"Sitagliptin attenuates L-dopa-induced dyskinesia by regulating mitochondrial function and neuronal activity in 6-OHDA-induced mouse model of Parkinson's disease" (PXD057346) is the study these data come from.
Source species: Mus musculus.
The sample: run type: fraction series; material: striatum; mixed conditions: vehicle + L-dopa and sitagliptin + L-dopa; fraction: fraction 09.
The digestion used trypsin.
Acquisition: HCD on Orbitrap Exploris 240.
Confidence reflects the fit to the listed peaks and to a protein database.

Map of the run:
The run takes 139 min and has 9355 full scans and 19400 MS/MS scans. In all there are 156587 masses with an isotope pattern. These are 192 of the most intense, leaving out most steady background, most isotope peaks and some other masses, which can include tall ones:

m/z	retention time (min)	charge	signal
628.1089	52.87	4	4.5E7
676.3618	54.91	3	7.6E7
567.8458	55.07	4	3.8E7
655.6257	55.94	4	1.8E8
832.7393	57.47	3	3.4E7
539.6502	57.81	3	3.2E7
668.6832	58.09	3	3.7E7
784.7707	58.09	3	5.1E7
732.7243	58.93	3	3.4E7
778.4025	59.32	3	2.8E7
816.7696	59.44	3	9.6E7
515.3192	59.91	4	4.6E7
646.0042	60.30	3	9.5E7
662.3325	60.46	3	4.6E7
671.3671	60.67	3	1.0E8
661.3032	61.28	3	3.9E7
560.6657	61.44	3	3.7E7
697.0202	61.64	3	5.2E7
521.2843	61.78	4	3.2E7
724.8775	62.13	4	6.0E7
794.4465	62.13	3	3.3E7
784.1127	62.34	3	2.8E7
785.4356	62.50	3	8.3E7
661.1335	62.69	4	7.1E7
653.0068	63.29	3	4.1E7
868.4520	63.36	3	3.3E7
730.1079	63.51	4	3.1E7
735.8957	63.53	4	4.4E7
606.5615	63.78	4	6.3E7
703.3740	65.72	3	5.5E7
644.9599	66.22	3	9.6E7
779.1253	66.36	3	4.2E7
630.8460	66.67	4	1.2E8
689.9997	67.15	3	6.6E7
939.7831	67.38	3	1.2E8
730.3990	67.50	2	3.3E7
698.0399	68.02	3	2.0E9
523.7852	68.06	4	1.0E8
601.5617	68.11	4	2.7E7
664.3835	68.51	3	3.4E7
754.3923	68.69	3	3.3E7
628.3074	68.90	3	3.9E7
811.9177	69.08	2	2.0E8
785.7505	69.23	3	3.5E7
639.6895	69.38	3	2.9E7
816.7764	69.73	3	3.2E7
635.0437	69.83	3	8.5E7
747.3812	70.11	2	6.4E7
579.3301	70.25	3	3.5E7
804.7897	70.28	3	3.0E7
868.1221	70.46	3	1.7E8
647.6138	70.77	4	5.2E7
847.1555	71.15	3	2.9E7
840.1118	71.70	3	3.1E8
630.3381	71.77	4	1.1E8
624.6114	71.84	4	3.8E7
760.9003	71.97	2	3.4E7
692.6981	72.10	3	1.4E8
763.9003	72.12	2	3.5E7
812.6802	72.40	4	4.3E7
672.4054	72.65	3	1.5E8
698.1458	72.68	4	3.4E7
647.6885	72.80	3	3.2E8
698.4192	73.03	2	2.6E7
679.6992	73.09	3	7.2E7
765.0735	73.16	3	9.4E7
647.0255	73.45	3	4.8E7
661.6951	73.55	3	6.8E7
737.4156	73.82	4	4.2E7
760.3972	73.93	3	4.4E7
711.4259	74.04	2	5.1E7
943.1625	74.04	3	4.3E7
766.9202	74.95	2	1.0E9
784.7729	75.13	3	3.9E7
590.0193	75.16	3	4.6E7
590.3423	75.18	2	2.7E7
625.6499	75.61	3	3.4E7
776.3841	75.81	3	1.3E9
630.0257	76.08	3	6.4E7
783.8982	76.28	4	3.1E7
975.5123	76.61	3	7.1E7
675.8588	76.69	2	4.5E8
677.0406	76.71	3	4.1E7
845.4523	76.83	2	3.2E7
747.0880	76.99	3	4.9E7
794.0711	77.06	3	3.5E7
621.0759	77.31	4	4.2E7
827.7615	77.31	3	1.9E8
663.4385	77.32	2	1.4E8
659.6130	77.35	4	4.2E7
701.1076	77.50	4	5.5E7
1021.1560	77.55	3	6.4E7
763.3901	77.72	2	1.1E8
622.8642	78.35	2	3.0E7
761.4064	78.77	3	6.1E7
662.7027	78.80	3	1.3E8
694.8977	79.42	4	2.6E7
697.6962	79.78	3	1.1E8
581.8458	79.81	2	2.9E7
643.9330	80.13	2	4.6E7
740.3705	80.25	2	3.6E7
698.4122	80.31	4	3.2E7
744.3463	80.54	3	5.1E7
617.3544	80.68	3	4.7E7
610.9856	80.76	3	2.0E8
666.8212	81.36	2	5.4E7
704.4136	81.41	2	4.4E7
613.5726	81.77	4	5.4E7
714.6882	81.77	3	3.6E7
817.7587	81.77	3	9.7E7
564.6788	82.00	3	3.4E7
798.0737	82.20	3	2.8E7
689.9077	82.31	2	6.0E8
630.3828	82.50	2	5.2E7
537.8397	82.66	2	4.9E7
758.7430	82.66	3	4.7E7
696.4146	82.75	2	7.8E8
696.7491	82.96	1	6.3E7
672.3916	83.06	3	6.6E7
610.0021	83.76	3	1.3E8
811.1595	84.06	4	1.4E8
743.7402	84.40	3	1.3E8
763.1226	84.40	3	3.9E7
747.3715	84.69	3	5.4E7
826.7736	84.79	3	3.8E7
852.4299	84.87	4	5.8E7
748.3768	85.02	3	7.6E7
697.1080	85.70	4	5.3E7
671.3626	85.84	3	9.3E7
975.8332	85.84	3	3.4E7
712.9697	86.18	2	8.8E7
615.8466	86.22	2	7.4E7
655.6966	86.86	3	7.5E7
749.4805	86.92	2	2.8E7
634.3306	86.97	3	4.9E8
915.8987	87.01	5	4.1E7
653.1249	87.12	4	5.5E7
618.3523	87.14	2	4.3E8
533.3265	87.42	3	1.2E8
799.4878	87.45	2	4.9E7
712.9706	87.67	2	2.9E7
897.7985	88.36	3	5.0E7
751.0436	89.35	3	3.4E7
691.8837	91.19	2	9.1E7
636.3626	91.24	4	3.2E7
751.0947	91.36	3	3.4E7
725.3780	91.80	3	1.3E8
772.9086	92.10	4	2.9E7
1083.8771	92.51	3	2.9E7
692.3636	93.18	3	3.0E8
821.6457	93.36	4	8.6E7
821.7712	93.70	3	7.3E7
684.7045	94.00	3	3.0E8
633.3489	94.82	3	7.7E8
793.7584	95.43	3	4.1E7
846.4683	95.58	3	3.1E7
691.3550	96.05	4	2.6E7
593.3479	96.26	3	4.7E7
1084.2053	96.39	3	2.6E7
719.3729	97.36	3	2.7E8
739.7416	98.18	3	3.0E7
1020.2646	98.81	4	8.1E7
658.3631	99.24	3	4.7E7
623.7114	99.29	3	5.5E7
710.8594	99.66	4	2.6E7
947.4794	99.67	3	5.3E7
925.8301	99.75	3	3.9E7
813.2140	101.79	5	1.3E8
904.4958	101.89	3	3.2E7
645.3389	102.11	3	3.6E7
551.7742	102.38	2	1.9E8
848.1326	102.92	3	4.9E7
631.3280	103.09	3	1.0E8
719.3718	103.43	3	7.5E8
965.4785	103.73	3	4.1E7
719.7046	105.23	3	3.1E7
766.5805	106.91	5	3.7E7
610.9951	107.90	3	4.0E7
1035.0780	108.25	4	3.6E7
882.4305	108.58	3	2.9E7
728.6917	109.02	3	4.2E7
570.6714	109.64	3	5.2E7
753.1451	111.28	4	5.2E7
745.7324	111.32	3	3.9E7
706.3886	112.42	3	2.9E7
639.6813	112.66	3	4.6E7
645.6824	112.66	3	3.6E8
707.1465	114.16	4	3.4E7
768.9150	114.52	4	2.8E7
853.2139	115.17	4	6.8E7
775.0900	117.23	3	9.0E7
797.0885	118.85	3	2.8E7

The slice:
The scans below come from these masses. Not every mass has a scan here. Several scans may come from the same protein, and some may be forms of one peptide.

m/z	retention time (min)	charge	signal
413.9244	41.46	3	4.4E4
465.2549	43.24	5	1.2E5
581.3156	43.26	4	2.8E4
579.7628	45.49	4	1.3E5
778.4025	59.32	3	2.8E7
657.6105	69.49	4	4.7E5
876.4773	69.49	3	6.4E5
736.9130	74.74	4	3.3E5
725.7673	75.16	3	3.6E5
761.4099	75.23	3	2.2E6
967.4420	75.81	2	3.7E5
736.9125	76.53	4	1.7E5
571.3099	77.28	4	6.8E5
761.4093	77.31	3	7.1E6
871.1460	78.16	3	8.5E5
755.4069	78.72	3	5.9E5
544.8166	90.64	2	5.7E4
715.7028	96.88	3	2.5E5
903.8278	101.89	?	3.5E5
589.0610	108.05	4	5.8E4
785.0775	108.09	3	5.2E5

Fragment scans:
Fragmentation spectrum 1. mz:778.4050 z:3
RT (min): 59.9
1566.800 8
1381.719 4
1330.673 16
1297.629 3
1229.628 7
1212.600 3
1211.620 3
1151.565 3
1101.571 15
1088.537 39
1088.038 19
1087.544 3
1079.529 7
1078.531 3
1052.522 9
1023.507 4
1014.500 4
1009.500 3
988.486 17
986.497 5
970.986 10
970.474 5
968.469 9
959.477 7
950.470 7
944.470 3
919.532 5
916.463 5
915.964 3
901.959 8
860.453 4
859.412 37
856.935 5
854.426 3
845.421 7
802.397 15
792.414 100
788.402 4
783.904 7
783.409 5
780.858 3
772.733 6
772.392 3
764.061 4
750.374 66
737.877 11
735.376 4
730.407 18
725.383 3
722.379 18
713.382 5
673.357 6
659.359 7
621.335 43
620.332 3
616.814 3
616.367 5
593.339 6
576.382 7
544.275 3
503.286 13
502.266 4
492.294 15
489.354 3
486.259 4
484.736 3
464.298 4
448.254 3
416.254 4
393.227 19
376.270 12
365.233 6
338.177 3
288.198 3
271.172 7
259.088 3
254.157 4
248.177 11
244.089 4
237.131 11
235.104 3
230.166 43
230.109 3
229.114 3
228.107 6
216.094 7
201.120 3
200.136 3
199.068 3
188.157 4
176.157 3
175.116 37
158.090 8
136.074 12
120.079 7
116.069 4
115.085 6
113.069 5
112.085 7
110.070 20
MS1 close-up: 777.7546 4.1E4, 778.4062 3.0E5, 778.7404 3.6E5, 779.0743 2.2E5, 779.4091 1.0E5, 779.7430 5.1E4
Leading candidate: (tmt)-YVEEPRTQLEENISQLR
Confidence: very strong
Fragment annotation:
| m/z | ion |
|---|---|
| 112.085 | imm R-17 |
| 136.074 | imm Y |
| 158.090 | y1-17 |
| 175.116 | y1 |
| 201.120 | int IS |
| 216.094 | int SQ |
| 229.114 | int VE |
| 230.109 | int TQ |
| 230.166 | tag ion |
| 244.089 | int EN |
| 254.157 | int PR |
| 259.088 | int EE |
| 271.172 | y2-17 |
| 288.198 | y2 |
| 365.233 | a1 |
| 393.227 | b1 |
| 416.254 | y3 |
| 464.298 | a2 |
| 486.259 | y4-17 |
| 492.294 | b2 |
| 502.266 | b6^2+ |
| 503.286 | y4 |
| 544.275 | b7-17^2+ |
| 593.339 | a3 |
| 616.367 | y5 |
| 616.814 | b8^2+ |
| 621.335 | b3 |
| 673.357 | b9^2+ |
| 713.382 | y6-17 |
| 722.379 | a4 |
| 725.383 | int PRTQLE |
| 730.407 | y6 |
| 735.376 | y12-17^2+ |
| 737.877 | b10^2+ |
| 750.374 | b4 |
| 772.392 | prec-18^3+ |
| 772.733 | prec-17^3+ |
| 783.409 | y13-18^2+ |
| 783.904 | y13-17^2+ |
| 792.414 | y13^2+ |
| 802.397 | b11^2+ |
| 856.935 | y14^2+ |
| 859.412 | b12^2+ |
| 915.964 | b13^2+ |
| 916.463 | b13^2+ isotope |
| 950.470 | b14-18^2+ |
| 959.477 | b14^2+ |
| 970.474 | y8-18 |
| 970.986 | y16^2+ |
| 986.497 | b6-17 |
| 988.486 | y8 |
| 1014.500 | b15-18^2+ |
| 1023.507 | b15^2+ |
| 1087.544 | b7-17 |
| 1101.571 | y9 |
| 1211.620 | y10-18 |
| 1212.600 | y10-17 |
| 1229.628 | y10 |
| 1330.673 | y11 |
| 1566.800 | y13-17 |

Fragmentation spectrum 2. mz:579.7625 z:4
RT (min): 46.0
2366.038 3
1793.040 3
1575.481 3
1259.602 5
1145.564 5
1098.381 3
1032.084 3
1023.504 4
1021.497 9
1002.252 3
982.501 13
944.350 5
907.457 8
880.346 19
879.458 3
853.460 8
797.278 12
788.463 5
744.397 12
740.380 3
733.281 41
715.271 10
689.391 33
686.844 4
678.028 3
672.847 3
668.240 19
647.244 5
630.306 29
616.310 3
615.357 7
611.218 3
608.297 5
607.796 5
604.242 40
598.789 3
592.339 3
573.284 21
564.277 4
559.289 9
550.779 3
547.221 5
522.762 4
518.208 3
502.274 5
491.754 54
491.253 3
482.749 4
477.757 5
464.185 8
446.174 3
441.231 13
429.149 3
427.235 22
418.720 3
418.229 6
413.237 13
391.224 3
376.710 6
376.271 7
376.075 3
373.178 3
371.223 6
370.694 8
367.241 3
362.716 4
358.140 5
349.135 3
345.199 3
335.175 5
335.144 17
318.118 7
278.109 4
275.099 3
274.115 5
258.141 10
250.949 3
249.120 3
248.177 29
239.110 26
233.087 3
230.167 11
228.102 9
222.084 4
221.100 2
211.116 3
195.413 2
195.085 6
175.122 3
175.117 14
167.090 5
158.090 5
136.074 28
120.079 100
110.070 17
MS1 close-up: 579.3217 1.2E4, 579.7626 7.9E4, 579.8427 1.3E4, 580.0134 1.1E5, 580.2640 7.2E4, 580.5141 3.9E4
Leading candidate: (tmt)-THNSALEYNIFEGM(ox)EC(cam)R
Confidence: very strong
Fragment annotation:
| m/z | ion |
|---|---|
| 110.070 | imm H |
| 120.079 | imm F |
| 136.074 | imm Y |
| 158.090 | y1-17 |
| 175.117 | y1 |
| 230.167 | tag ion |
| 278.109 | int YN |
| 318.118 | y2-17 |
| 335.144 | y2 |
| 335.175 | b4^2+ |
| 370.694 | b5^2+ |
| 418.229 | b6-18^2+ |
| 418.720 | b6-17^2+ |
| 427.235 | b6^2+ |
| 446.174 | y3-18 |
| 464.185 | y3 |
| 482.749 | b7-18^2+ |
| 491.754 | b7^2+ |
| 547.221 | y4-64 |
| 564.277 | b8-18^2+ |
| 573.284 | b8^2+ |
| 604.242 | y5-64 |
| 611.218 | y4 |
| 630.306 | b9^2+ |
| 668.240 | y5 |
| 686.844 | b10^2+ |
| 733.281 | y6-64 |
| 740.380 | b5 |
| 797.278 | y6 |
| 853.460 | b6 |
| 880.346 | y7-64 |
| 944.350 | y7 |
| 982.501 | b7 |
| 1145.564 | b8 |
| 1259.602 | b9 |

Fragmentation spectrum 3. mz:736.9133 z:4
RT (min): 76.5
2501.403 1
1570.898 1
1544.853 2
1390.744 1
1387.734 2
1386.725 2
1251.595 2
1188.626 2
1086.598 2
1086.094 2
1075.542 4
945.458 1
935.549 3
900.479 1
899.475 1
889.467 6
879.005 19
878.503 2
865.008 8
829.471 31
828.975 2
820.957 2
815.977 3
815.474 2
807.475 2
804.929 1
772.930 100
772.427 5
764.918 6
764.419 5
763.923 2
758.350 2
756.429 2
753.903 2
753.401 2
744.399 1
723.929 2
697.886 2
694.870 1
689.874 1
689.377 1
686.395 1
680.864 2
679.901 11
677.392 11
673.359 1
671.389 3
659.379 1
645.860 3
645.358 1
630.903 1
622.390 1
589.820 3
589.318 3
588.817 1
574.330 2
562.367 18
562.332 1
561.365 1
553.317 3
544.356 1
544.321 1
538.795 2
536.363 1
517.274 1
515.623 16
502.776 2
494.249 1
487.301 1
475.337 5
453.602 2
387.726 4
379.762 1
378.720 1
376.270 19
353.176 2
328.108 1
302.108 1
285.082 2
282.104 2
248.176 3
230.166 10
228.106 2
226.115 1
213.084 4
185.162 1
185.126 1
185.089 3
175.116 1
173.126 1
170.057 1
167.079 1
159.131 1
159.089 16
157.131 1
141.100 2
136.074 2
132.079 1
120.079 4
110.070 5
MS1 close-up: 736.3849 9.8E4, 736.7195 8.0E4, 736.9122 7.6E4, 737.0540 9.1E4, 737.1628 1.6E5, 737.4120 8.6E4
Leading candidate: (tmt)-K(tmt)GRISVGSDADLVIWDPDSVK(tmt)
Confidence: very strong
Fragment annotation:
| m/z | ion |
|---|---|
| 159.089 | imm W |
| 185.089 | int DP-28 |
| 213.084 | int DP |
| 230.166 | tag ion |
| 302.108 | int WD |
| 328.108 | int DPD |
| 376.270 | y1 |
| 378.720 | y5-18^2+ |
| 387.726 | y5^2+ |
| 453.602 | b9^3+ |
| 475.337 | y2 |
| 515.623 | b11^3+ |
| 544.356 | y3-18 |
| 553.317 | b12^3+ |
| 562.367 | y3 |
| 622.390 | b8^2+ |
| 659.379 | y4-18 |
| 671.389 | b9-17^2+ |
| 677.392 | y4 |
| 679.901 | b9^2+ |
| 756.429 | y5-18 |
| 763.923 | b11-18^2+ |
| 764.419 | b11-17^2+ |
| 764.918 | b11-17^2+ isotope |
| 772.930 | b11^2+ |
| 820.957 | b12-17^2+ |
| 829.471 | b12^2+ |
| 879.005 | b13^2+ |
| 889.467 | y6 |
| 935.549 | b14^2+ |
| 1075.542 | y7 |
| 1086.094 | b16^2+ |
| 1086.598 | b16^2+ isotope |
| 1188.626 | y8 |
| 1544.853 | b11 |

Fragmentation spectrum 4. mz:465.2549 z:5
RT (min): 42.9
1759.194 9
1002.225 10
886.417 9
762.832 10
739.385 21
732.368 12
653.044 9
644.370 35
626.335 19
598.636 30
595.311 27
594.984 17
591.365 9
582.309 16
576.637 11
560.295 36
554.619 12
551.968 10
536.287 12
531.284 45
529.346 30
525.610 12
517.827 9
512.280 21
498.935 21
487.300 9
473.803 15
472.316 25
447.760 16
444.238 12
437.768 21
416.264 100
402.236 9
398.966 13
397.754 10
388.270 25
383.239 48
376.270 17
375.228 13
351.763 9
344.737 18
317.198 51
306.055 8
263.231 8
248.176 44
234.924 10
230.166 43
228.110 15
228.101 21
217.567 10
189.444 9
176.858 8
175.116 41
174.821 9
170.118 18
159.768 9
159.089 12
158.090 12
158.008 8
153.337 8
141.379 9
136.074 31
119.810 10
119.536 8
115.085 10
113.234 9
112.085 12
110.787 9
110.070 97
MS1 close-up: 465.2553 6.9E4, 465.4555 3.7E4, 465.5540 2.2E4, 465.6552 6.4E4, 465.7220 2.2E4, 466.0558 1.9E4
Leading candidate: (tmt)-SVLDSPSRLDEEHRLIAR
Confidence: very strong
Fragment annotation:
| m/z | ion |
|---|---|
| 110.070 | imm H |
| 112.085 | imm R-17 |
| 158.090 | y1-17 |
| 175.116 | y1 |
| 230.166 | tag ion |
| 317.198 | b1 |
| 383.239 | y6^2+ |
| 388.270 | a2 |
| 416.264 | b2 |
| 447.760 | y7^2+ |
| 472.316 | y4 |
| 498.935 | y12^3+ |
| 512.280 | y8^2+ |
| 529.346 | b3 |
| 531.284 | y13^3+ |
| 536.287 | int EHRL |
| 560.295 | y14^3+ |
| 598.636 | y15^3+ |
| 626.335 | y10^2+ |
| 644.370 | b4 |
| 739.385 | y12-17^2+ |

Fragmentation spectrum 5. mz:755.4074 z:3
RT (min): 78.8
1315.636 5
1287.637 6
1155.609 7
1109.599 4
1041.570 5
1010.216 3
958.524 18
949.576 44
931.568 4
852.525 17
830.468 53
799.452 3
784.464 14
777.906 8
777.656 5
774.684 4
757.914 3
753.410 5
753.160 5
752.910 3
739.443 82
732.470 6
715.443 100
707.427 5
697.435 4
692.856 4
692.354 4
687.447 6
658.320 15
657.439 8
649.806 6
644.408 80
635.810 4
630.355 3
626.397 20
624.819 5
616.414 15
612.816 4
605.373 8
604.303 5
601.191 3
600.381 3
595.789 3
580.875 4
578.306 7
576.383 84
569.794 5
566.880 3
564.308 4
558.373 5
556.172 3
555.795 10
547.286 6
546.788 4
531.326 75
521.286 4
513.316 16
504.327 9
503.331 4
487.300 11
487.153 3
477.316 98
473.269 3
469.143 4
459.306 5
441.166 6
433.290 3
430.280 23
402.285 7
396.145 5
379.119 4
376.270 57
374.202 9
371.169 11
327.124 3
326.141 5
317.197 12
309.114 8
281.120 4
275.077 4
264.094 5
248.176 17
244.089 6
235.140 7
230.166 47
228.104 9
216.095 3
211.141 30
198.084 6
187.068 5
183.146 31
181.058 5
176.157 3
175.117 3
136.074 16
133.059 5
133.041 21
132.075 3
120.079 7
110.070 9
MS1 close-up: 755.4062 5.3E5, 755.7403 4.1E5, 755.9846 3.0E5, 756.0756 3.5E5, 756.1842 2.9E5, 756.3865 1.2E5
Leading candidate: (tmt)-SITIAN(-nh3)QTNC(cam)PLYVTK(tmt)
Confidence: weak
Close rivals: (tmt)-SITIANQ(-nh3)TNC(cam)PLYVTK(tmt), very weak
The site of the modification is ambiguous.
Fragment annotation under the best match:
| m/z | ion |
|---|---|
| 133.041 | imm C(cam) |
| 136.074 | imm Y |
| 183.146 | int PL-28 |
| 198.084 | int TN-18 |
| 211.141 | int PL |
| 216.095 | int TN |
| 230.166 | tag ion |
| 275.077 | int NC(cam) |
| 309.114 | int N(-nh3)QT-18 |
| 317.197 | b1 |
| 327.124 | int N(-nh3)QT |
| 371.169 | int C(cam)PL |
| 374.202 | int PLY |
| 376.270 | y1 |
| 402.285 | a2 |
| 430.280 | b2 |
| 441.166 | int N(-nh3)QTN |
| 459.306 | y2-18 |
| 473.269 | int PLYV |
| 477.316 | y2 |
| 503.331 | a3 |
| 513.316 | b3-18 |
| 531.326 | b3 |
| 546.788 | y7-17^2+ |
| 558.373 | y3-18 |
| 576.383 | y3 |
| 616.414 | a4 |
| 626.397 | b4-18 |
| 644.408 | b4 |
| 687.447 | a5 |
| 697.435 | b5-18 |
| 715.443 | b5 |
| 739.443 | y4 |
| 852.525 | y5 |
| 931.568 | y6-18 |
| 949.576 | y6 |
| 1041.570 | b8 |
| 1109.599 | y7 |
| 1155.609 | b9 |
| 1287.637 | a10 |
| 1315.636 | b10 |

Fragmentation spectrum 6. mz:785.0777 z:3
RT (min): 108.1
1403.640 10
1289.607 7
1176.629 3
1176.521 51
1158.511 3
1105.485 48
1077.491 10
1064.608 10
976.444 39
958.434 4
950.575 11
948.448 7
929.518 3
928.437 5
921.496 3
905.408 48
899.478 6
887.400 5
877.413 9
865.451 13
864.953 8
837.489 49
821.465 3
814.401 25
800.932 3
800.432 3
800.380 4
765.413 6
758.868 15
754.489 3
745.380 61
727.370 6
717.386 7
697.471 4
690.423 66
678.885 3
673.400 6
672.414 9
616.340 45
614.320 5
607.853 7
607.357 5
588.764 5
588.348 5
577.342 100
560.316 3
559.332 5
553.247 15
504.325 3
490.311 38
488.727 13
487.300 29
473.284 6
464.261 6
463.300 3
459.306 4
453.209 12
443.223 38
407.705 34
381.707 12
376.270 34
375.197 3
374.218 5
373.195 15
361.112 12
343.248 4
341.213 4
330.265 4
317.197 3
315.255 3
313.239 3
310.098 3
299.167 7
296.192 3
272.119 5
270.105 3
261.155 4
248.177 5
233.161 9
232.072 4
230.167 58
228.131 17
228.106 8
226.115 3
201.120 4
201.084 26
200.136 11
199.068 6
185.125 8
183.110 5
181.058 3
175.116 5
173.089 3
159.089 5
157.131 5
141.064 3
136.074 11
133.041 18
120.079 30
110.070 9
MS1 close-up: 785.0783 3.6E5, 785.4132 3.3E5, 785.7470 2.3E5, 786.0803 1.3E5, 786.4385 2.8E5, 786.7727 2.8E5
Leading candidate: (tmt)-SGLEEC(cam)AEALNLFLSNK(tmt)
Confidence: very strong
Fragment annotation:
| m/z | ion |
|---|---|
| 120.079 | imm F |
| 133.041 | imm C(cam) |
| 157.131 | int AL-28 |
| 173.089 | int AE-28 |
| 183.110 | int LS-18 |
| 185.125 | int AL |
| 200.136 | int LN-28 |
| 201.084 | int AE |
| 201.120 | int LS |
| 228.131 | int LN |
| 230.167 | tag ion |
| 232.072 | int C(cam)A |
| 233.161 | int LF-28 |
| 261.155 | int LF |
| 272.119 | int AEA |
| 299.167 | int ALN |
| 317.197 | b1 |
| 341.213 | int LNL |
| 361.112 | int EC(cam)A |
| 374.218 | b2 |
| 375.197 | int NLF |
| 376.270 | y1 |
| 459.306 | a3 |
| 473.284 | y2-17 |
| 487.300 | b3 |
| 490.311 | y2 |
| 559.332 | y3-18 |
| 560.316 | y3-17 |
| 577.342 | y3 |
| 588.348 | a4 |
| 616.340 | b4 |
| 672.414 | y4-18 |
| 673.400 | y4-17 |
| 690.423 | y4 |
| 717.386 | a5 |
| 727.370 | b5-18 |
| 745.380 | b5 |
| 837.489 | y5 |
| 877.413 | a6 |
| 887.400 | b6-18 |
| 905.408 | b6 |
| 948.448 | a7 |
| 950.575 | y6 |
| 958.434 | b7-18 |
| 976.444 | b7 |
| 1064.608 | y7 |
| 1077.491 | a8 |
| 1105.485 | b8 |
| 1158.511 | b9-18 |
| 1176.521 | b9 |
| 1289.607 | b10 |
| 1403.640 | b11 |

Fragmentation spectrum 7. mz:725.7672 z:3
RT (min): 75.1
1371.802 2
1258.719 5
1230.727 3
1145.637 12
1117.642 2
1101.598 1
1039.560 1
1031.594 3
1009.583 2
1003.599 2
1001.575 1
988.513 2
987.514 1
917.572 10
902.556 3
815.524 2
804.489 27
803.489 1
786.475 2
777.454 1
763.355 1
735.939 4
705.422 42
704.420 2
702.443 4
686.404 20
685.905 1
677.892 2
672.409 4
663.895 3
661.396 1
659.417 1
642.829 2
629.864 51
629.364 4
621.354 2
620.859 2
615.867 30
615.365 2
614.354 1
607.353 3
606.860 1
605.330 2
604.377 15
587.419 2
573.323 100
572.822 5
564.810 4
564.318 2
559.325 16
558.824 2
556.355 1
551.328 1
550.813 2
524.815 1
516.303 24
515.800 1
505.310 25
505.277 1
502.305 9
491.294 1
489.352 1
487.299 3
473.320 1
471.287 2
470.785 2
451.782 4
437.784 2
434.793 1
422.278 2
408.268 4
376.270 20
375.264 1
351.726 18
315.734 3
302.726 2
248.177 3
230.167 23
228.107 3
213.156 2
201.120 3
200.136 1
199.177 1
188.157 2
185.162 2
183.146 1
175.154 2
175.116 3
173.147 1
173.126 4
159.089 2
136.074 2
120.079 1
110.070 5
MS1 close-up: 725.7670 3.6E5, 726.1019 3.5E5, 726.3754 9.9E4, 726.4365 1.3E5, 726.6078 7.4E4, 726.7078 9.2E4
Leading candidate: (tmt)-K(tmt)DLSENLLVTVEK(tmt)
Confidence: very strong
Fragment annotation:
| m/z | ion |
|---|---|
| 173.126 | int LS-28 |
| 185.162 | int LV-28 |
| 201.120 | int LS |
| 213.156 | int LV |
| 230.167 | tag ion |
| 351.726 | b2^2+ |
| 376.270 | y1 |
| 408.268 | b3^2+ |
| 451.782 | b4^2+ |
| 487.299 | y2-18 |
| 505.310 | y2 |
| 516.303 | b5^2+ |
| 564.318 | b6-18^2+ |
| 564.810 | b6-17^2+ |
| 573.323 | b6^2+ |
| 587.419 | b1 |
| 604.377 | y3 |
| 620.859 | b7-18^2+ |
| 621.354 | b7-17^2+ |
| 629.864 | b7^2+ |
| 677.892 | b8-17^2+ |
| 686.404 | b8^2+ |
| 702.443 | b2 |
| 705.422 | y4 |
| 735.939 | b9^2+ |
| 777.454 | b10-18^2+ |
| 804.489 | y5 |
| 815.524 | b3 |
| 902.556 | b4 |
| 917.572 | y6 |
| 1003.599 | a5 |
| 1031.594 | b5 |
| 1117.642 | a6 |
| 1145.637 | b6 |
| 1230.727 | a7 |
| 1258.719 | b7 |
| 1371.802 | b8 |

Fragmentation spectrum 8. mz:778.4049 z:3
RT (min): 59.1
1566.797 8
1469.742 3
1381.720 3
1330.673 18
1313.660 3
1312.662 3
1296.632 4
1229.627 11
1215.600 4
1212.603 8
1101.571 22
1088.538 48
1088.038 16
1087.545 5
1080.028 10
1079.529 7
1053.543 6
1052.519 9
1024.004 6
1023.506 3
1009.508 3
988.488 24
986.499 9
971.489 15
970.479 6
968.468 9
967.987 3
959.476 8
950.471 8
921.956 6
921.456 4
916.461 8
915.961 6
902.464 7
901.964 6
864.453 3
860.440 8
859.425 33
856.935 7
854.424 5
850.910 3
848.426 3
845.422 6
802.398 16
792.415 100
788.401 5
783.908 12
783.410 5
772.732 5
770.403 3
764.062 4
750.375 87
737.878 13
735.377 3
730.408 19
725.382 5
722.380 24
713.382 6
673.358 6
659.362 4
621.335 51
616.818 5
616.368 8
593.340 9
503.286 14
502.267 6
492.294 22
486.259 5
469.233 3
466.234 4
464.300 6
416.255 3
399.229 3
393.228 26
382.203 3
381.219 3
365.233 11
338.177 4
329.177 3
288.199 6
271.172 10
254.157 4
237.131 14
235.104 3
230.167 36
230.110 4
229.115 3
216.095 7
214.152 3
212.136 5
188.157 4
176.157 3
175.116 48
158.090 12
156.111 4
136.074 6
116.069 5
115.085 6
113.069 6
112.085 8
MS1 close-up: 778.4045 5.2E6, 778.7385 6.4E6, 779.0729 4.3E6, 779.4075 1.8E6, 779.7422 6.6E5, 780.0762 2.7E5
Same precursor as scan 1. The peaks in common include that scan's y5, y6, y8, y9, y10, y11, y13^2+ and y14^2+.
Leading candidate: (tmt)-YVEEPRTQLEENISQLR
Confidence: very strong
Fragment annotation:
| m/z | ion |
|---|---|
| 112.085 | imm R-17 |
| 136.074 | imm Y |
| 158.090 | y1-17 |
| 175.116 | y1 |
| 216.095 | int SQ |
| 229.115 | int VE |
| 230.110 | int TQ |
| 230.167 | tag ion |
| 254.157 | int PR |
| 271.172 | y2-17 |
| 288.199 | y2 |
| 329.177 | int ISQ |
| 365.233 | a1 |
| 393.228 | b1 |
| 399.229 | y3-17 |
| 416.255 | y3 |
| 464.300 | a2 |
| 486.259 | y4-17 |
| 492.294 | b2 |
| 502.267 | b6^2+ |
| 503.286 | y4 |
| 593.340 | a3 |
| 616.368 | y5 |
| 616.818 | b8^2+ |
| 621.335 | b3 |
| 673.358 | b9^2+ |
| 713.382 | y6-17 |
| 722.380 | a4 |
| 725.382 | int PRTQLE |
| 730.408 | y6 |
| 735.377 | y12-17^2+ |
| 737.878 | b10^2+ |
| 750.375 | b4 |
| 772.732 | prec-17^3+ |
| 783.410 | y13-18^2+ |
| 783.908 | y13-17^2+ |
| 792.415 | y13^2+ |
| 802.398 | b11^2+ |
| 848.426 | y14-17^2+ |
| 850.910 | b12-17^2+ |
| 856.935 | y14^2+ |
| 859.425 | b12^2+ |
| 915.961 | b13^2+ |
| 916.461 | b13^2+ isotope |
| 921.456 | y15^2+ |
| 921.956 | y15^2+ isotope |
| 950.471 | b14-18^2+ |
| 959.476 | b14^2+ |
| 970.479 | y8-18 |
| 986.499 | b6-17 |
| 988.488 | y8 |
| 1023.506 | b15^2+ |
| 1024.004 | b15^2+ isotope |
| 1087.545 | b7-17 |
| 1101.571 | y9 |
| 1212.603 | y10-17 |
| 1215.600 | b8-17 |
| 1229.627 | y10 |
| 1312.662 | y11-18 |
| 1313.660 | y11-17 |
| 1330.673 | y11 |
| 1469.742 | y12-17 |
| 1566.797 | y13-17 |

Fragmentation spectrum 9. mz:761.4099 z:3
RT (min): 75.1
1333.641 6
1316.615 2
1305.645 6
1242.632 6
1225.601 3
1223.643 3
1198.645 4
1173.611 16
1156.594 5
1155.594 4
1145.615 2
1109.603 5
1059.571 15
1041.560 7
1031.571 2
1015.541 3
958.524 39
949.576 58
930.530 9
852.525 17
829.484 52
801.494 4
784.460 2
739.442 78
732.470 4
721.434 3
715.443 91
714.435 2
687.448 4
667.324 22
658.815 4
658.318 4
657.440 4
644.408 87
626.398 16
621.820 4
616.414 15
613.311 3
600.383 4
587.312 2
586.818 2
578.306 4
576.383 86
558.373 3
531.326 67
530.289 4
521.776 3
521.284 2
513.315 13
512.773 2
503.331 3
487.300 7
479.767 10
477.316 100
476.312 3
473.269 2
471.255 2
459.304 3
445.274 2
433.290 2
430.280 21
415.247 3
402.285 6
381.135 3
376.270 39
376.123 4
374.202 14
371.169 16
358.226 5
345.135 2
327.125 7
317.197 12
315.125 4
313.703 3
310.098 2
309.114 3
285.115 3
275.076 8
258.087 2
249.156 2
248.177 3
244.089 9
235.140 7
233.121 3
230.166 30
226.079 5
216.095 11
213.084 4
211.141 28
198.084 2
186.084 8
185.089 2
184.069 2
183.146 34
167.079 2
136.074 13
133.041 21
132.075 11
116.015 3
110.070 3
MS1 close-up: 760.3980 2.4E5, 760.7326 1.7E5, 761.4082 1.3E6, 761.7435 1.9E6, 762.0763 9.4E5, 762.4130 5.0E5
Leading candidate: (tmt)-SITIANQ(deam)TNC(cam)PLYVTK(tmt)
Confidence: very strong
Fragment annotation:
| m/z | ion |
|---|---|
| 133.041 | imm C(cam) |
| 136.074 | imm Y |
| 183.146 | int PL-28 |
| 186.084 | int AN |
| 198.084 | int TN-18 |
| 211.141 | int PL |
| 216.095 | int TN |
| 230.166 | tag ion |
| 244.089 | int NQ(deam) |
| 258.087 | int C(cam)P |
| 275.076 | int NC(cam) |
| 315.125 | int ANQ(deam) |
| 317.197 | b1 |
| 327.125 | int NQ(deam)T-18 |
| 345.135 | int NQ(deam)T |
| 371.169 | int C(cam)PL |
| 374.202 | int PLY |
| 376.123 | int TNC(cam) |
| 376.270 | y1 |
| 402.285 | a2 |
| 430.280 | b2 |
| 459.304 | y2-18 |
| 473.269 | int PLYV |
| 477.316 | y2 |
| 503.331 | a3 |
| 513.315 | b3-18 |
| 531.326 | b3 |
| 558.373 | y3-18 |
| 576.383 | y3 |
| 616.414 | a4 |
| 626.398 | b4-18 |
| 644.408 | b4 |
| 687.448 | a5 |
| 715.443 | b5 |
| 721.434 | y4-18 |
| 739.442 | y4 |
| 801.494 | a6 |
| 829.484 | b6 |
| 852.525 | y5 |
| 930.530 | a7 |
| 949.576 | y6 |
| 958.524 | b7 |
| 1031.571 | a8 |
| 1041.560 | b8-18 |
| 1059.571 | b8 |
| 1109.603 | y7 |
| 1145.615 | a9 |
| 1155.594 | b9-18 |
| 1156.594 | b9-17 |
| 1173.611 | b9 |
| 1223.643 | y8 |
| 1305.645 | a10 |
| 1316.615 | b10-17 |
| 1333.641 | b10 |

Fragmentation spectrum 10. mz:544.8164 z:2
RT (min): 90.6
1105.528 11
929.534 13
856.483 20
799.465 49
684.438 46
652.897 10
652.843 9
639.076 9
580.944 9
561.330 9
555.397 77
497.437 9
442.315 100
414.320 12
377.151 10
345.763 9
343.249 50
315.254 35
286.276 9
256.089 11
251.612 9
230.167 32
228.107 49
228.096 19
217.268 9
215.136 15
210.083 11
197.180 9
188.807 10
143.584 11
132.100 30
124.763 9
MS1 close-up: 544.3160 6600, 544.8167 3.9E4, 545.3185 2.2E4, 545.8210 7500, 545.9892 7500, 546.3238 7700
Leading candidate: (tmt)-IVLEDGTL
Confidence: very strong
Fragment annotation:
| m/z | ion |
|---|---|
| 132.100 | y1 |
| 215.136 | y2-18 |
| 230.167 | tag ion |
| 315.254 | a1 |
| 343.249 | b1 |
| 414.320 | a2 |
| 442.315 | b2 |
| 555.397 | b3 |
| 684.438 | b4 |
| 799.465 | b5 |
| 856.483 | b6 |

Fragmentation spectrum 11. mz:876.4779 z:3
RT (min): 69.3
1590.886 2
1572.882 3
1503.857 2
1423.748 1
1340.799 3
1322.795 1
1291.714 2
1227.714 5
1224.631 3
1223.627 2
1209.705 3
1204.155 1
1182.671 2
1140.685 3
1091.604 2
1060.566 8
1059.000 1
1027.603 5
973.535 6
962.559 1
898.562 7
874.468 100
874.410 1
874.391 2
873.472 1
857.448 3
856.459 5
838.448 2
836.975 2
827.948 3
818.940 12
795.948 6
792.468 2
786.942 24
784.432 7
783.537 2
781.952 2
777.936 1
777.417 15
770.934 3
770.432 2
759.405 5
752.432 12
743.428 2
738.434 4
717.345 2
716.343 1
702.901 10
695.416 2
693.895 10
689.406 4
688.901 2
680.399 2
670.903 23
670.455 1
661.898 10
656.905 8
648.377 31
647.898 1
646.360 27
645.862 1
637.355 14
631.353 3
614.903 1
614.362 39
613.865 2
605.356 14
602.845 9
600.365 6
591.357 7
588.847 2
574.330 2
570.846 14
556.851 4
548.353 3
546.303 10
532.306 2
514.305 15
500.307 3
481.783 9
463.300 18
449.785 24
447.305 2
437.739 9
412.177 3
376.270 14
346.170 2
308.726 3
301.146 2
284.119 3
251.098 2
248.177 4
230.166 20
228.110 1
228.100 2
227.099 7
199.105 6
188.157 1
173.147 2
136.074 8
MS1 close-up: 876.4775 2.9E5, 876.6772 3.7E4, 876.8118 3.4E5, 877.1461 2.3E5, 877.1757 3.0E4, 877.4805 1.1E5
Leading candidate: (tmt)-M(ox)K(tmt)IDELSLYSVPEGQSK(tmt)
Confidence: very strong
Fragment annotation:
| m/z | ion |
|---|---|
| 136.074 | imm Y |
| 199.105 | int PE-28 |
| 227.099 | int PE |
| 230.166 | tag ion |
| 251.098 | int YS |
| 284.119 | int PEG |
| 376.270 | y1 |
| 412.177 | int PEGQ |
| 437.739 | y6^2+ |
| 463.300 | y2 |
| 481.783 | b4^2+ |
| 546.303 | b5^2+ |
| 574.330 | y3-17 |
| 591.357 | y3 |
| 602.845 | b6^2+ |
| 631.353 | y4-17 |
| 637.355 | b7-18^2+ |
| 646.360 | b7^2+ |
| 648.377 | y4 |
| 670.455 | b2-64 |
| 693.895 | b8-18^2+ |
| 702.901 | b8^2+ |
| 759.405 | y5-18 |
| 777.417 | y5 |
| 783.537 | b3-64 |
| 784.432 | b9^2+ |
| 818.940 | b10-18^2+ |
| 827.948 | b10^2+ |
| 856.459 | y6-18 |
| 857.448 | y6-17 |
| 874.468 | y6 |
| 898.562 | b4-64 |
| 962.559 | b4 |
| 973.535 | y7 |
| 1027.603 | b5-64 |
| 1060.566 | y8 |
| 1091.604 | b5 |
| 1140.685 | b6-64 |
| 1223.627 | y9 |
| 1224.631 | y9 isotope |
| 1227.714 | b7-64 |
| 1291.714 | b7 |
| 1340.799 | b8-64 |
| 1423.748 | y11 |
| 1503.857 | b9-64 |
| 1590.886 | b10-64 |

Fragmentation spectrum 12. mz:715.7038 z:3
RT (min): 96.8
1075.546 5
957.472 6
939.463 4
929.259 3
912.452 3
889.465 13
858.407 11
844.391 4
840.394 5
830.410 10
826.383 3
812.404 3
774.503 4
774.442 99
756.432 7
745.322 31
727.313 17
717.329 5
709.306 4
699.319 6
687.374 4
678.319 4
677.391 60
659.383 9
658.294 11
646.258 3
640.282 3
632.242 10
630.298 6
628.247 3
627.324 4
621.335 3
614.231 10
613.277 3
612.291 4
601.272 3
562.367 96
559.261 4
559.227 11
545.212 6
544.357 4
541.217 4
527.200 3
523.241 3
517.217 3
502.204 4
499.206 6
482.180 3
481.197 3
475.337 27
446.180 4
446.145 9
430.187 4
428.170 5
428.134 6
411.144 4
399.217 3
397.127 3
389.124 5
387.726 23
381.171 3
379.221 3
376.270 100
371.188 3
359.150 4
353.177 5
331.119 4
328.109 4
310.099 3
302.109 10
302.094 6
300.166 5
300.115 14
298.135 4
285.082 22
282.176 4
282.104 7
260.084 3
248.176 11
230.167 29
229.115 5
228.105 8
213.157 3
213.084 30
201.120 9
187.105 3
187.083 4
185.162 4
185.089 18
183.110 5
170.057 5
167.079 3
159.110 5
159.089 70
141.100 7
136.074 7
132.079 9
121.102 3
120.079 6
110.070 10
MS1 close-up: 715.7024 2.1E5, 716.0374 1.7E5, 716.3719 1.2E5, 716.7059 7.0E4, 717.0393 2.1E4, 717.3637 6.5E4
Relative to scan 3, the neutral mass is about 799.53 Da lighter. Shared peaks include that scan's y1, y2, y3, y4, y5^2+, y6 and y7. Moved by the same mass: scan 3's b11 to 745.322 (b8 here).
Leading candidate: ISVGSDADLVIWDPDSVK(tmt)
Confidence: very strong
Fragment annotation:
| m/z | ion |
|---|---|
| 159.089 | imm W |
| 159.110 | int SV-28 |
| 183.110 | b2-18 |
| 185.089 | int DP-28 |
| 185.162 | int LV-28 |
| 187.105 | int SV |
| 201.120 | b2 |
| 213.084 | int DP |
| 213.157 | int LV |
| 229.115 | int DL |
| 230.167 | tag ion |
| 260.084 | int GSD |
| 282.104 | int PDS-18 |
| 282.176 | b3-18 |
| 300.115 | int PDS |
| 300.166 | int IW |
| 302.094 | int DAD |
| 302.109 | int WD |
| 328.109 | int DPD |
| 331.119 | int GSDA |
| 359.150 | int VGSD |
| 376.270 | y1 |
| 387.726 | y5^2+ |
| 389.124 | int SDAD |
| 399.217 | int ADLV |
| 475.337 | y2 |
| 544.357 | y3-18 |
| 559.261 | b6 |
| 562.367 | y3 |
| 612.291 | b7-18 |
| 630.298 | b7 |
| 659.383 | y4-18 |
| 677.391 | y4 |
| 717.329 | a8 |
| 727.313 | b8-18 |
| 745.322 | b8 |
| 756.432 | y5-18 |
| 774.442 | y5 |
| 830.410 | a9 |
| 840.394 | b9-18 |
| 858.407 | b9 |
| 889.465 | y6 |
| 939.463 | b10-18 |
| 957.472 | b10 |
| 1075.546 | y7 |

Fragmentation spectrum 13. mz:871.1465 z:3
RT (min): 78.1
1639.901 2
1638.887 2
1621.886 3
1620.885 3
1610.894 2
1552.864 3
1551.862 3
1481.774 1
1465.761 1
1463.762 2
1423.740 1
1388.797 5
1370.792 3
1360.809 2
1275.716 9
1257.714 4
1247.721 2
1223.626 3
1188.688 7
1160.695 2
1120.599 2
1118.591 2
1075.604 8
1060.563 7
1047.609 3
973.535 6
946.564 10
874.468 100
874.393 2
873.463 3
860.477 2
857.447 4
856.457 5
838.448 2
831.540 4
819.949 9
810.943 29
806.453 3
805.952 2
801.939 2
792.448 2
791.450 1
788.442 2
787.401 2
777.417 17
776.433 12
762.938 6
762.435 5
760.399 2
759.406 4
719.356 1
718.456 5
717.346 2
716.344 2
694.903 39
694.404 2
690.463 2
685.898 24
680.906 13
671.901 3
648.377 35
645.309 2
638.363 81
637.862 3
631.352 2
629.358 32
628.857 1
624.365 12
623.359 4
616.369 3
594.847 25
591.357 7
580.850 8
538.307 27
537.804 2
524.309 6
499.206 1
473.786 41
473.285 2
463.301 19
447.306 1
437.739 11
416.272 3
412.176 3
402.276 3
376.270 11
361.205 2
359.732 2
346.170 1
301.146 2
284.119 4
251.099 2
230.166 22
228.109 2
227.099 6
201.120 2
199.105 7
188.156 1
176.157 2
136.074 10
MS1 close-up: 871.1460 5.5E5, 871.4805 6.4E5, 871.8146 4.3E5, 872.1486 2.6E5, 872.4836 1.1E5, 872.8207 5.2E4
Compared with scan 11, this peptide measures about 15.99 Da lighter. The peaks in common include scan 11's y4, y5, y6, y6^2+, y7, y8, y9 and y11. Shifted by that mass, divided by the ion's charge: scan 11's b4 to 946.564, b4^2+ to 473.786, b5 to 1075.604, b5^2+ to 538.307, b6^2+ to 594.847.
Leading candidate: (tmt)-MK(tmt)IDELSLYSVPEGQSK(tmt)
Confidence: very strong
Fragment annotation:
| m/z | ion |
|---|---|
| 136.074 | imm Y |
| 199.105 | int PE-28 |
| 201.120 | int LS |
| 227.099 | int PE |
| 230.166 | tag ion |
| 251.099 | int YS |
| 284.119 | int PEG |
| 359.732 | b2^2+ |
| 361.205 | b1 |
| 376.270 | y1 |
| 412.176 | int PEGQ |
| 416.272 | b3^2+ |
| 437.739 | y6^2+ |
| 463.301 | y2 |
| 473.786 | b4^2+ |
| 499.206 | int PEGQS |
| 538.307 | b5^2+ |
| 591.357 | y3 |
| 594.847 | b6^2+ |
| 629.358 | b7-18^2+ |
| 631.352 | y4-17 |
| 638.363 | b7^2+ |
| 648.377 | y4 |
| 685.898 | b8-18^2+ |
| 690.463 | a2 |
| 694.903 | b8^2+ |
| 718.456 | b2 |
| 759.406 | y5-18 |
| 760.399 | y5-17 |
| 776.433 | b9^2+ |
| 777.417 | y5 |
| 810.943 | b10-18^2+ |
| 819.949 | b10^2+ |
| 831.540 | b3 |
| 856.457 | y6-18 |
| 857.447 | y6-17 |
| 860.477 | b11-18^2+ |
| 874.468 | y6 |
| 946.564 | b4 |
| 973.535 | y7 |
| 1047.609 | a5 |
| 1060.563 | y8 |
| 1075.604 | b5 |
| 1118.591 | b16^2+ |
| 1160.695 | a6 |
| 1188.688 | b6 |
| 1223.626 | y9 |
| 1247.721 | a7 |
| 1257.714 | b7-18 |
| 1275.716 | b7 |
| 1360.809 | a8 |
| 1370.792 | b8-18 |
| 1388.797 | b8 |
| 1423.740 | y11 |
| 1551.862 | b9 |
| 1552.864 | b9 isotope |
| 1610.894 | a10 |
| 1620.885 | b10-18 |
| 1621.886 | b10-18 isotope |
| 1638.887 | b10 |
| 1639.901 | b10 isotope |

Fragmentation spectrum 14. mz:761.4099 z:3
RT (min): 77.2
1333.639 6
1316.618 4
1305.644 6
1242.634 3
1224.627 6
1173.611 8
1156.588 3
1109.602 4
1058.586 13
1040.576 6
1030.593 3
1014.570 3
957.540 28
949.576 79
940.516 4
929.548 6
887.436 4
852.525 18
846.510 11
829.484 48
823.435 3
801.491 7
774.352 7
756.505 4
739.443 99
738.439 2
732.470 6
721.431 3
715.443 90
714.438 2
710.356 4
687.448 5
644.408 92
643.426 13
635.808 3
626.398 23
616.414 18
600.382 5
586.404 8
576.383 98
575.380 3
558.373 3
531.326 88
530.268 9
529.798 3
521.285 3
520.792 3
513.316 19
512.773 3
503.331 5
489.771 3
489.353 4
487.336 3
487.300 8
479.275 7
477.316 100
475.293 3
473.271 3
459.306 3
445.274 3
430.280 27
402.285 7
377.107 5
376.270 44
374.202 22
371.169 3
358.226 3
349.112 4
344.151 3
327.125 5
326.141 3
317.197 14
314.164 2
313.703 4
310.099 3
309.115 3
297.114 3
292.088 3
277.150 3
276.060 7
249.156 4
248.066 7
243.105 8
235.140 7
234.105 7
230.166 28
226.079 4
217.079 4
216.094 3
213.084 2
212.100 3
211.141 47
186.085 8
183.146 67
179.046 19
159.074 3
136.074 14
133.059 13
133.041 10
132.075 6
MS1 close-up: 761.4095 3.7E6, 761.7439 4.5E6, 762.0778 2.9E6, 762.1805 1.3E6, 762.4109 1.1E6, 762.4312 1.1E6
The same precursor as scan 9, but 2 min later. A modification may sit on another residue here, which would move the fragments between the two sites. Recurring here: scan 9's b10, y1, y2, y3, y4, y5, y6 and y7.
Leading candidate: (tmt)-SITIANQTN(deam)C(cam)PLYVTK(tmt)
Confidence: very strong
Fragment annotation:
| m/z | ion |
|---|---|
| 133.041 | imm C(cam) |
| 136.074 | imm Y |
| 183.146 | int PL-28 |
| 186.085 | int AN |
| 211.141 | int PL |
| 217.079 | int TN(deam) |
| 230.166 | tag ion |
| 243.105 | int NQ |
| 248.066 | int N(deam)C(cam)-28 |
| 249.156 | int LY-28 |
| 276.060 | int N(deam)C(cam) |
| 277.150 | int LY |
| 317.197 | b1 |
| 326.141 | int NQT-18 |
| 344.151 | int NQT |
| 371.169 | int C(cam)PL |
| 374.202 | int PLY |
| 376.270 | y1 |
| 377.107 | int TN(deam)C(cam) |
| 402.285 | a2 |
| 430.280 | b2 |
| 459.306 | y2-18 |
| 473.271 | int PLYV |
| 475.293 | y6^2+ |
| 477.316 | y2 |
| 503.331 | a3 |
| 513.316 | b3-18 |
| 531.326 | b3 |
| 558.373 | y3-18 |
| 576.383 | y3 |
| 616.414 | a4 |
| 626.398 | b4-18 |
| 644.408 | b4 |
| 687.448 | a5 |
| 715.443 | b5 |
| 721.431 | y4-18 |
| 739.443 | y4 |
| 801.491 | a6 |
| 829.484 | b6 |
| 852.525 | y5 |
| 929.548 | a7 |
| 940.516 | b7-17 |
| 949.576 | y6 |
| 957.540 | b7 |
| 1030.593 | a8 |
| 1040.576 | b8-18 |
| 1058.586 | b8 |
| 1109.602 | y7 |
| 1156.588 | b9-17 |
| 1173.611 | b9 |
| 1224.627 | y8 |
| 1305.644 | a10 |
| 1316.618 | b10-17 |
| 1333.639 | b10 |

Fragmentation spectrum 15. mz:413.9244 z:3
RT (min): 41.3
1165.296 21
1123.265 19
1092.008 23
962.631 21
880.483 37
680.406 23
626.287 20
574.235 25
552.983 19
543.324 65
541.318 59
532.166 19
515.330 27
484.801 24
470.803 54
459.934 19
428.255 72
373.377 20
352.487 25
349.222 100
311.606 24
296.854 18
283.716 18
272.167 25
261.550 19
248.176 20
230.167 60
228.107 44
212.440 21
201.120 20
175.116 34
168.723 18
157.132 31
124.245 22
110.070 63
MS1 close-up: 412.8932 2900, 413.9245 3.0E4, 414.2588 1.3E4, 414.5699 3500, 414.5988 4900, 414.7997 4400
Leading candidate: (tmt)-LAELRGVPR
Confidence: very strong
Fragment annotation:
| m/z | ion |
|---|---|
| 175.116 | y1 |
| 230.167 | tag ion |
| 272.167 | y2 |
| 349.222 | y6^2+ |
| 428.255 | y4 |
| 484.801 | b7^2+ |
| 515.330 | a3 |
| 543.324 | b3 |
| 680.406 | y6-17 |
| 880.483 | y8-17 |

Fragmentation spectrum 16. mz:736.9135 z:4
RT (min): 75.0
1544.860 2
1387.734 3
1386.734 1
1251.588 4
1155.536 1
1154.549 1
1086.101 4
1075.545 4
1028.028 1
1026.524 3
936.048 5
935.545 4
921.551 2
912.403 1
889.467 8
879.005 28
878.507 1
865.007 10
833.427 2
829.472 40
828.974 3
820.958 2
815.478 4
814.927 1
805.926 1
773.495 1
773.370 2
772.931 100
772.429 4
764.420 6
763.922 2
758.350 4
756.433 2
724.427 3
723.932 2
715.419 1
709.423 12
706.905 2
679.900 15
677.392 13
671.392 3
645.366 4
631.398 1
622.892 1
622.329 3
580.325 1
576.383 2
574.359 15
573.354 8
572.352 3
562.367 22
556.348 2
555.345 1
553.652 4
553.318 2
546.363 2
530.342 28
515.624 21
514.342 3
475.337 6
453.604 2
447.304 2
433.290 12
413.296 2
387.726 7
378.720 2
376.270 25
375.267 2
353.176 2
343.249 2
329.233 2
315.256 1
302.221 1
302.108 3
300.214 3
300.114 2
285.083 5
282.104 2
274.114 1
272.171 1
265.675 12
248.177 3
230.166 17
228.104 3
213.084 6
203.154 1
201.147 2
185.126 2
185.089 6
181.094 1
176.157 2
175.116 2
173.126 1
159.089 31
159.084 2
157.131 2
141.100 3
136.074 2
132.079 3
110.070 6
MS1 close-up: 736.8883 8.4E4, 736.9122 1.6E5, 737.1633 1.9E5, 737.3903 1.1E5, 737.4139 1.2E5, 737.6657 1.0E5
Same precursor as scan 3, but 2 min earlier. The peaks in common include that scan's b16^2+, y1, y2, y3, y4, y5^2+, y6 and y7.
Leading candidate: (tmt)-K(tmt)GRISVGSDADLVIWDPDSVK(tmt)
Confidence: very strong
Fragment annotation:
| m/z | ion |
|---|---|
| 159.089 | imm W |
| 185.089 | int DP-28 |
| 213.084 | int DP |
| 230.166 | tag ion |
| 274.114 | int WD-28 |
| 282.104 | int PDS-18 |
| 300.114 | int PDS |
| 302.108 | int WD |
| 376.270 | y1 |
| 378.720 | y5-18^2+ |
| 387.726 | y5^2+ |
| 453.604 | b9^3+ |
| 475.337 | y2 |
| 515.624 | b11^3+ |
| 553.318 | b12^3+ |
| 553.652 | b12^3+ isotope |
| 562.367 | y3 |
| 671.392 | b9-17^2+ |
| 677.392 | y4 |
| 679.900 | b9^2+ |
| 706.905 | b10-17^2+ |
| 715.419 | b10^2+ |
| 756.433 | y5-18 |
| 763.922 | b11-18^2+ |
| 764.420 | b11-17^2+ |
| 772.931 | b11^2+ |
| 820.958 | b12-17^2+ |
| 829.472 | b12^2+ |
| 879.005 | b13^2+ |
| 889.467 | y6 |
| 935.545 | b14^2+ |
| 936.048 | b14^2+ isotope |
| 1075.545 | y7 |
| 1086.101 | b16^2+ |
| 1544.860 | b11 |

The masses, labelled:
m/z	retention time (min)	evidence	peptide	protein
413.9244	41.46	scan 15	(tmt)-LAELRGVPR	Dpysl2
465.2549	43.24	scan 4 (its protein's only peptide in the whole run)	(tmt)-SVLDSPSRLDEEHRLIAR	Dtnb (rests on one peptide)
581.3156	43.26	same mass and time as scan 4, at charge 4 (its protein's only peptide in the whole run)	(tmt)-SVLDSPSRLDEEHRLIAR	Dtnb (rests on one peptide)
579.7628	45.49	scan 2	(tmt)-THNSALEYNIFEGM(ox)EC(cam)R	Dpysl2
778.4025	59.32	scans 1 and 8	(tmt)-YVEEPRTQLEENISQLR	Apoo
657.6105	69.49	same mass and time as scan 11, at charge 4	(tmt)-M(ox)K(tmt)IDELSLYSVPEGQSK(tmt)	Apoo
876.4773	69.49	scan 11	(tmt)-M(ox)K(tmt)IDELSLYSVPEGQSK(tmt)	Apoo
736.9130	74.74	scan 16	(tmt)-K(tmt)GRISVGSDADLVIWDPDSVK(tmt)	Dpysl2
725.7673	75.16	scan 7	(tmt)-K(tmt)DLSENLLVTVEK(tmt)	Ttc39b
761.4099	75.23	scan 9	(tmt)-SITIANQ(deam)TNC(cam)PLYVTK(tmt)	Dpysl2
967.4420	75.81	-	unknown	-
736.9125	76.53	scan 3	(tmt)-K(tmt)GRISVGSDADLVIWDPDSVK(tmt)	Dpysl2
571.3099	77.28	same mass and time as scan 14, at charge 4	(tmt)-SITIANQTN(deam)C(cam)PLYVTK(tmt)	Dpysl2
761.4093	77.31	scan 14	(tmt)-SITIANQTN(deam)C(cam)PLYVTK(tmt)	Dpysl2
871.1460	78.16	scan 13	(tmt)-MK(tmt)IDELSLYSVPEGQSK(tmt)	Apoo
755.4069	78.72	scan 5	(tmt)-SITIAN(-nh3)QTNC(cam)PLYVTK(tmt) (uncertain)	Dpysl2, if the peptide is right
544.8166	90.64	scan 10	(tmt)-IVLEDGTL	Dpysl2
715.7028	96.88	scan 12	ISVGSDADLVIWDPDSVK(tmt)	Dpysl2
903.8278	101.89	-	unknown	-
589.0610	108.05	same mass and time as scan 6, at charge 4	(tmt)-SGLEEC(cam)AEALNLFLSNK(tmt)	Ttc39b
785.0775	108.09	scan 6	(tmt)-SGLEEC(cam)AEALNLFLSNK(tmt)	Ttc39b

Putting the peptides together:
- Scans 1, 8, 11 and 13: 2 peptides of MICOS complex subunit Mic26 (Apoo, Q9DCZ4). These scans cover residues 35-68 of its 198 residues.
- Scans 2, 3, 9, 10, 12, 14, 15 and 16: 6 peptides of Dihydropyrimidinase-related protein 2 (Dpysl2, O08553). These scans cover residues 239-254, 398-418, 424-440, 452-459 and 488-496 of its 572 residues. Scan 5 may belong here too.
- Scans 6 and 7: 2 peptides of Tetratricopeptide repeat protein 39B (Ttc39b, Q8BYY4). These scans cover residues 69-85 and 489-501 of its 617 residues.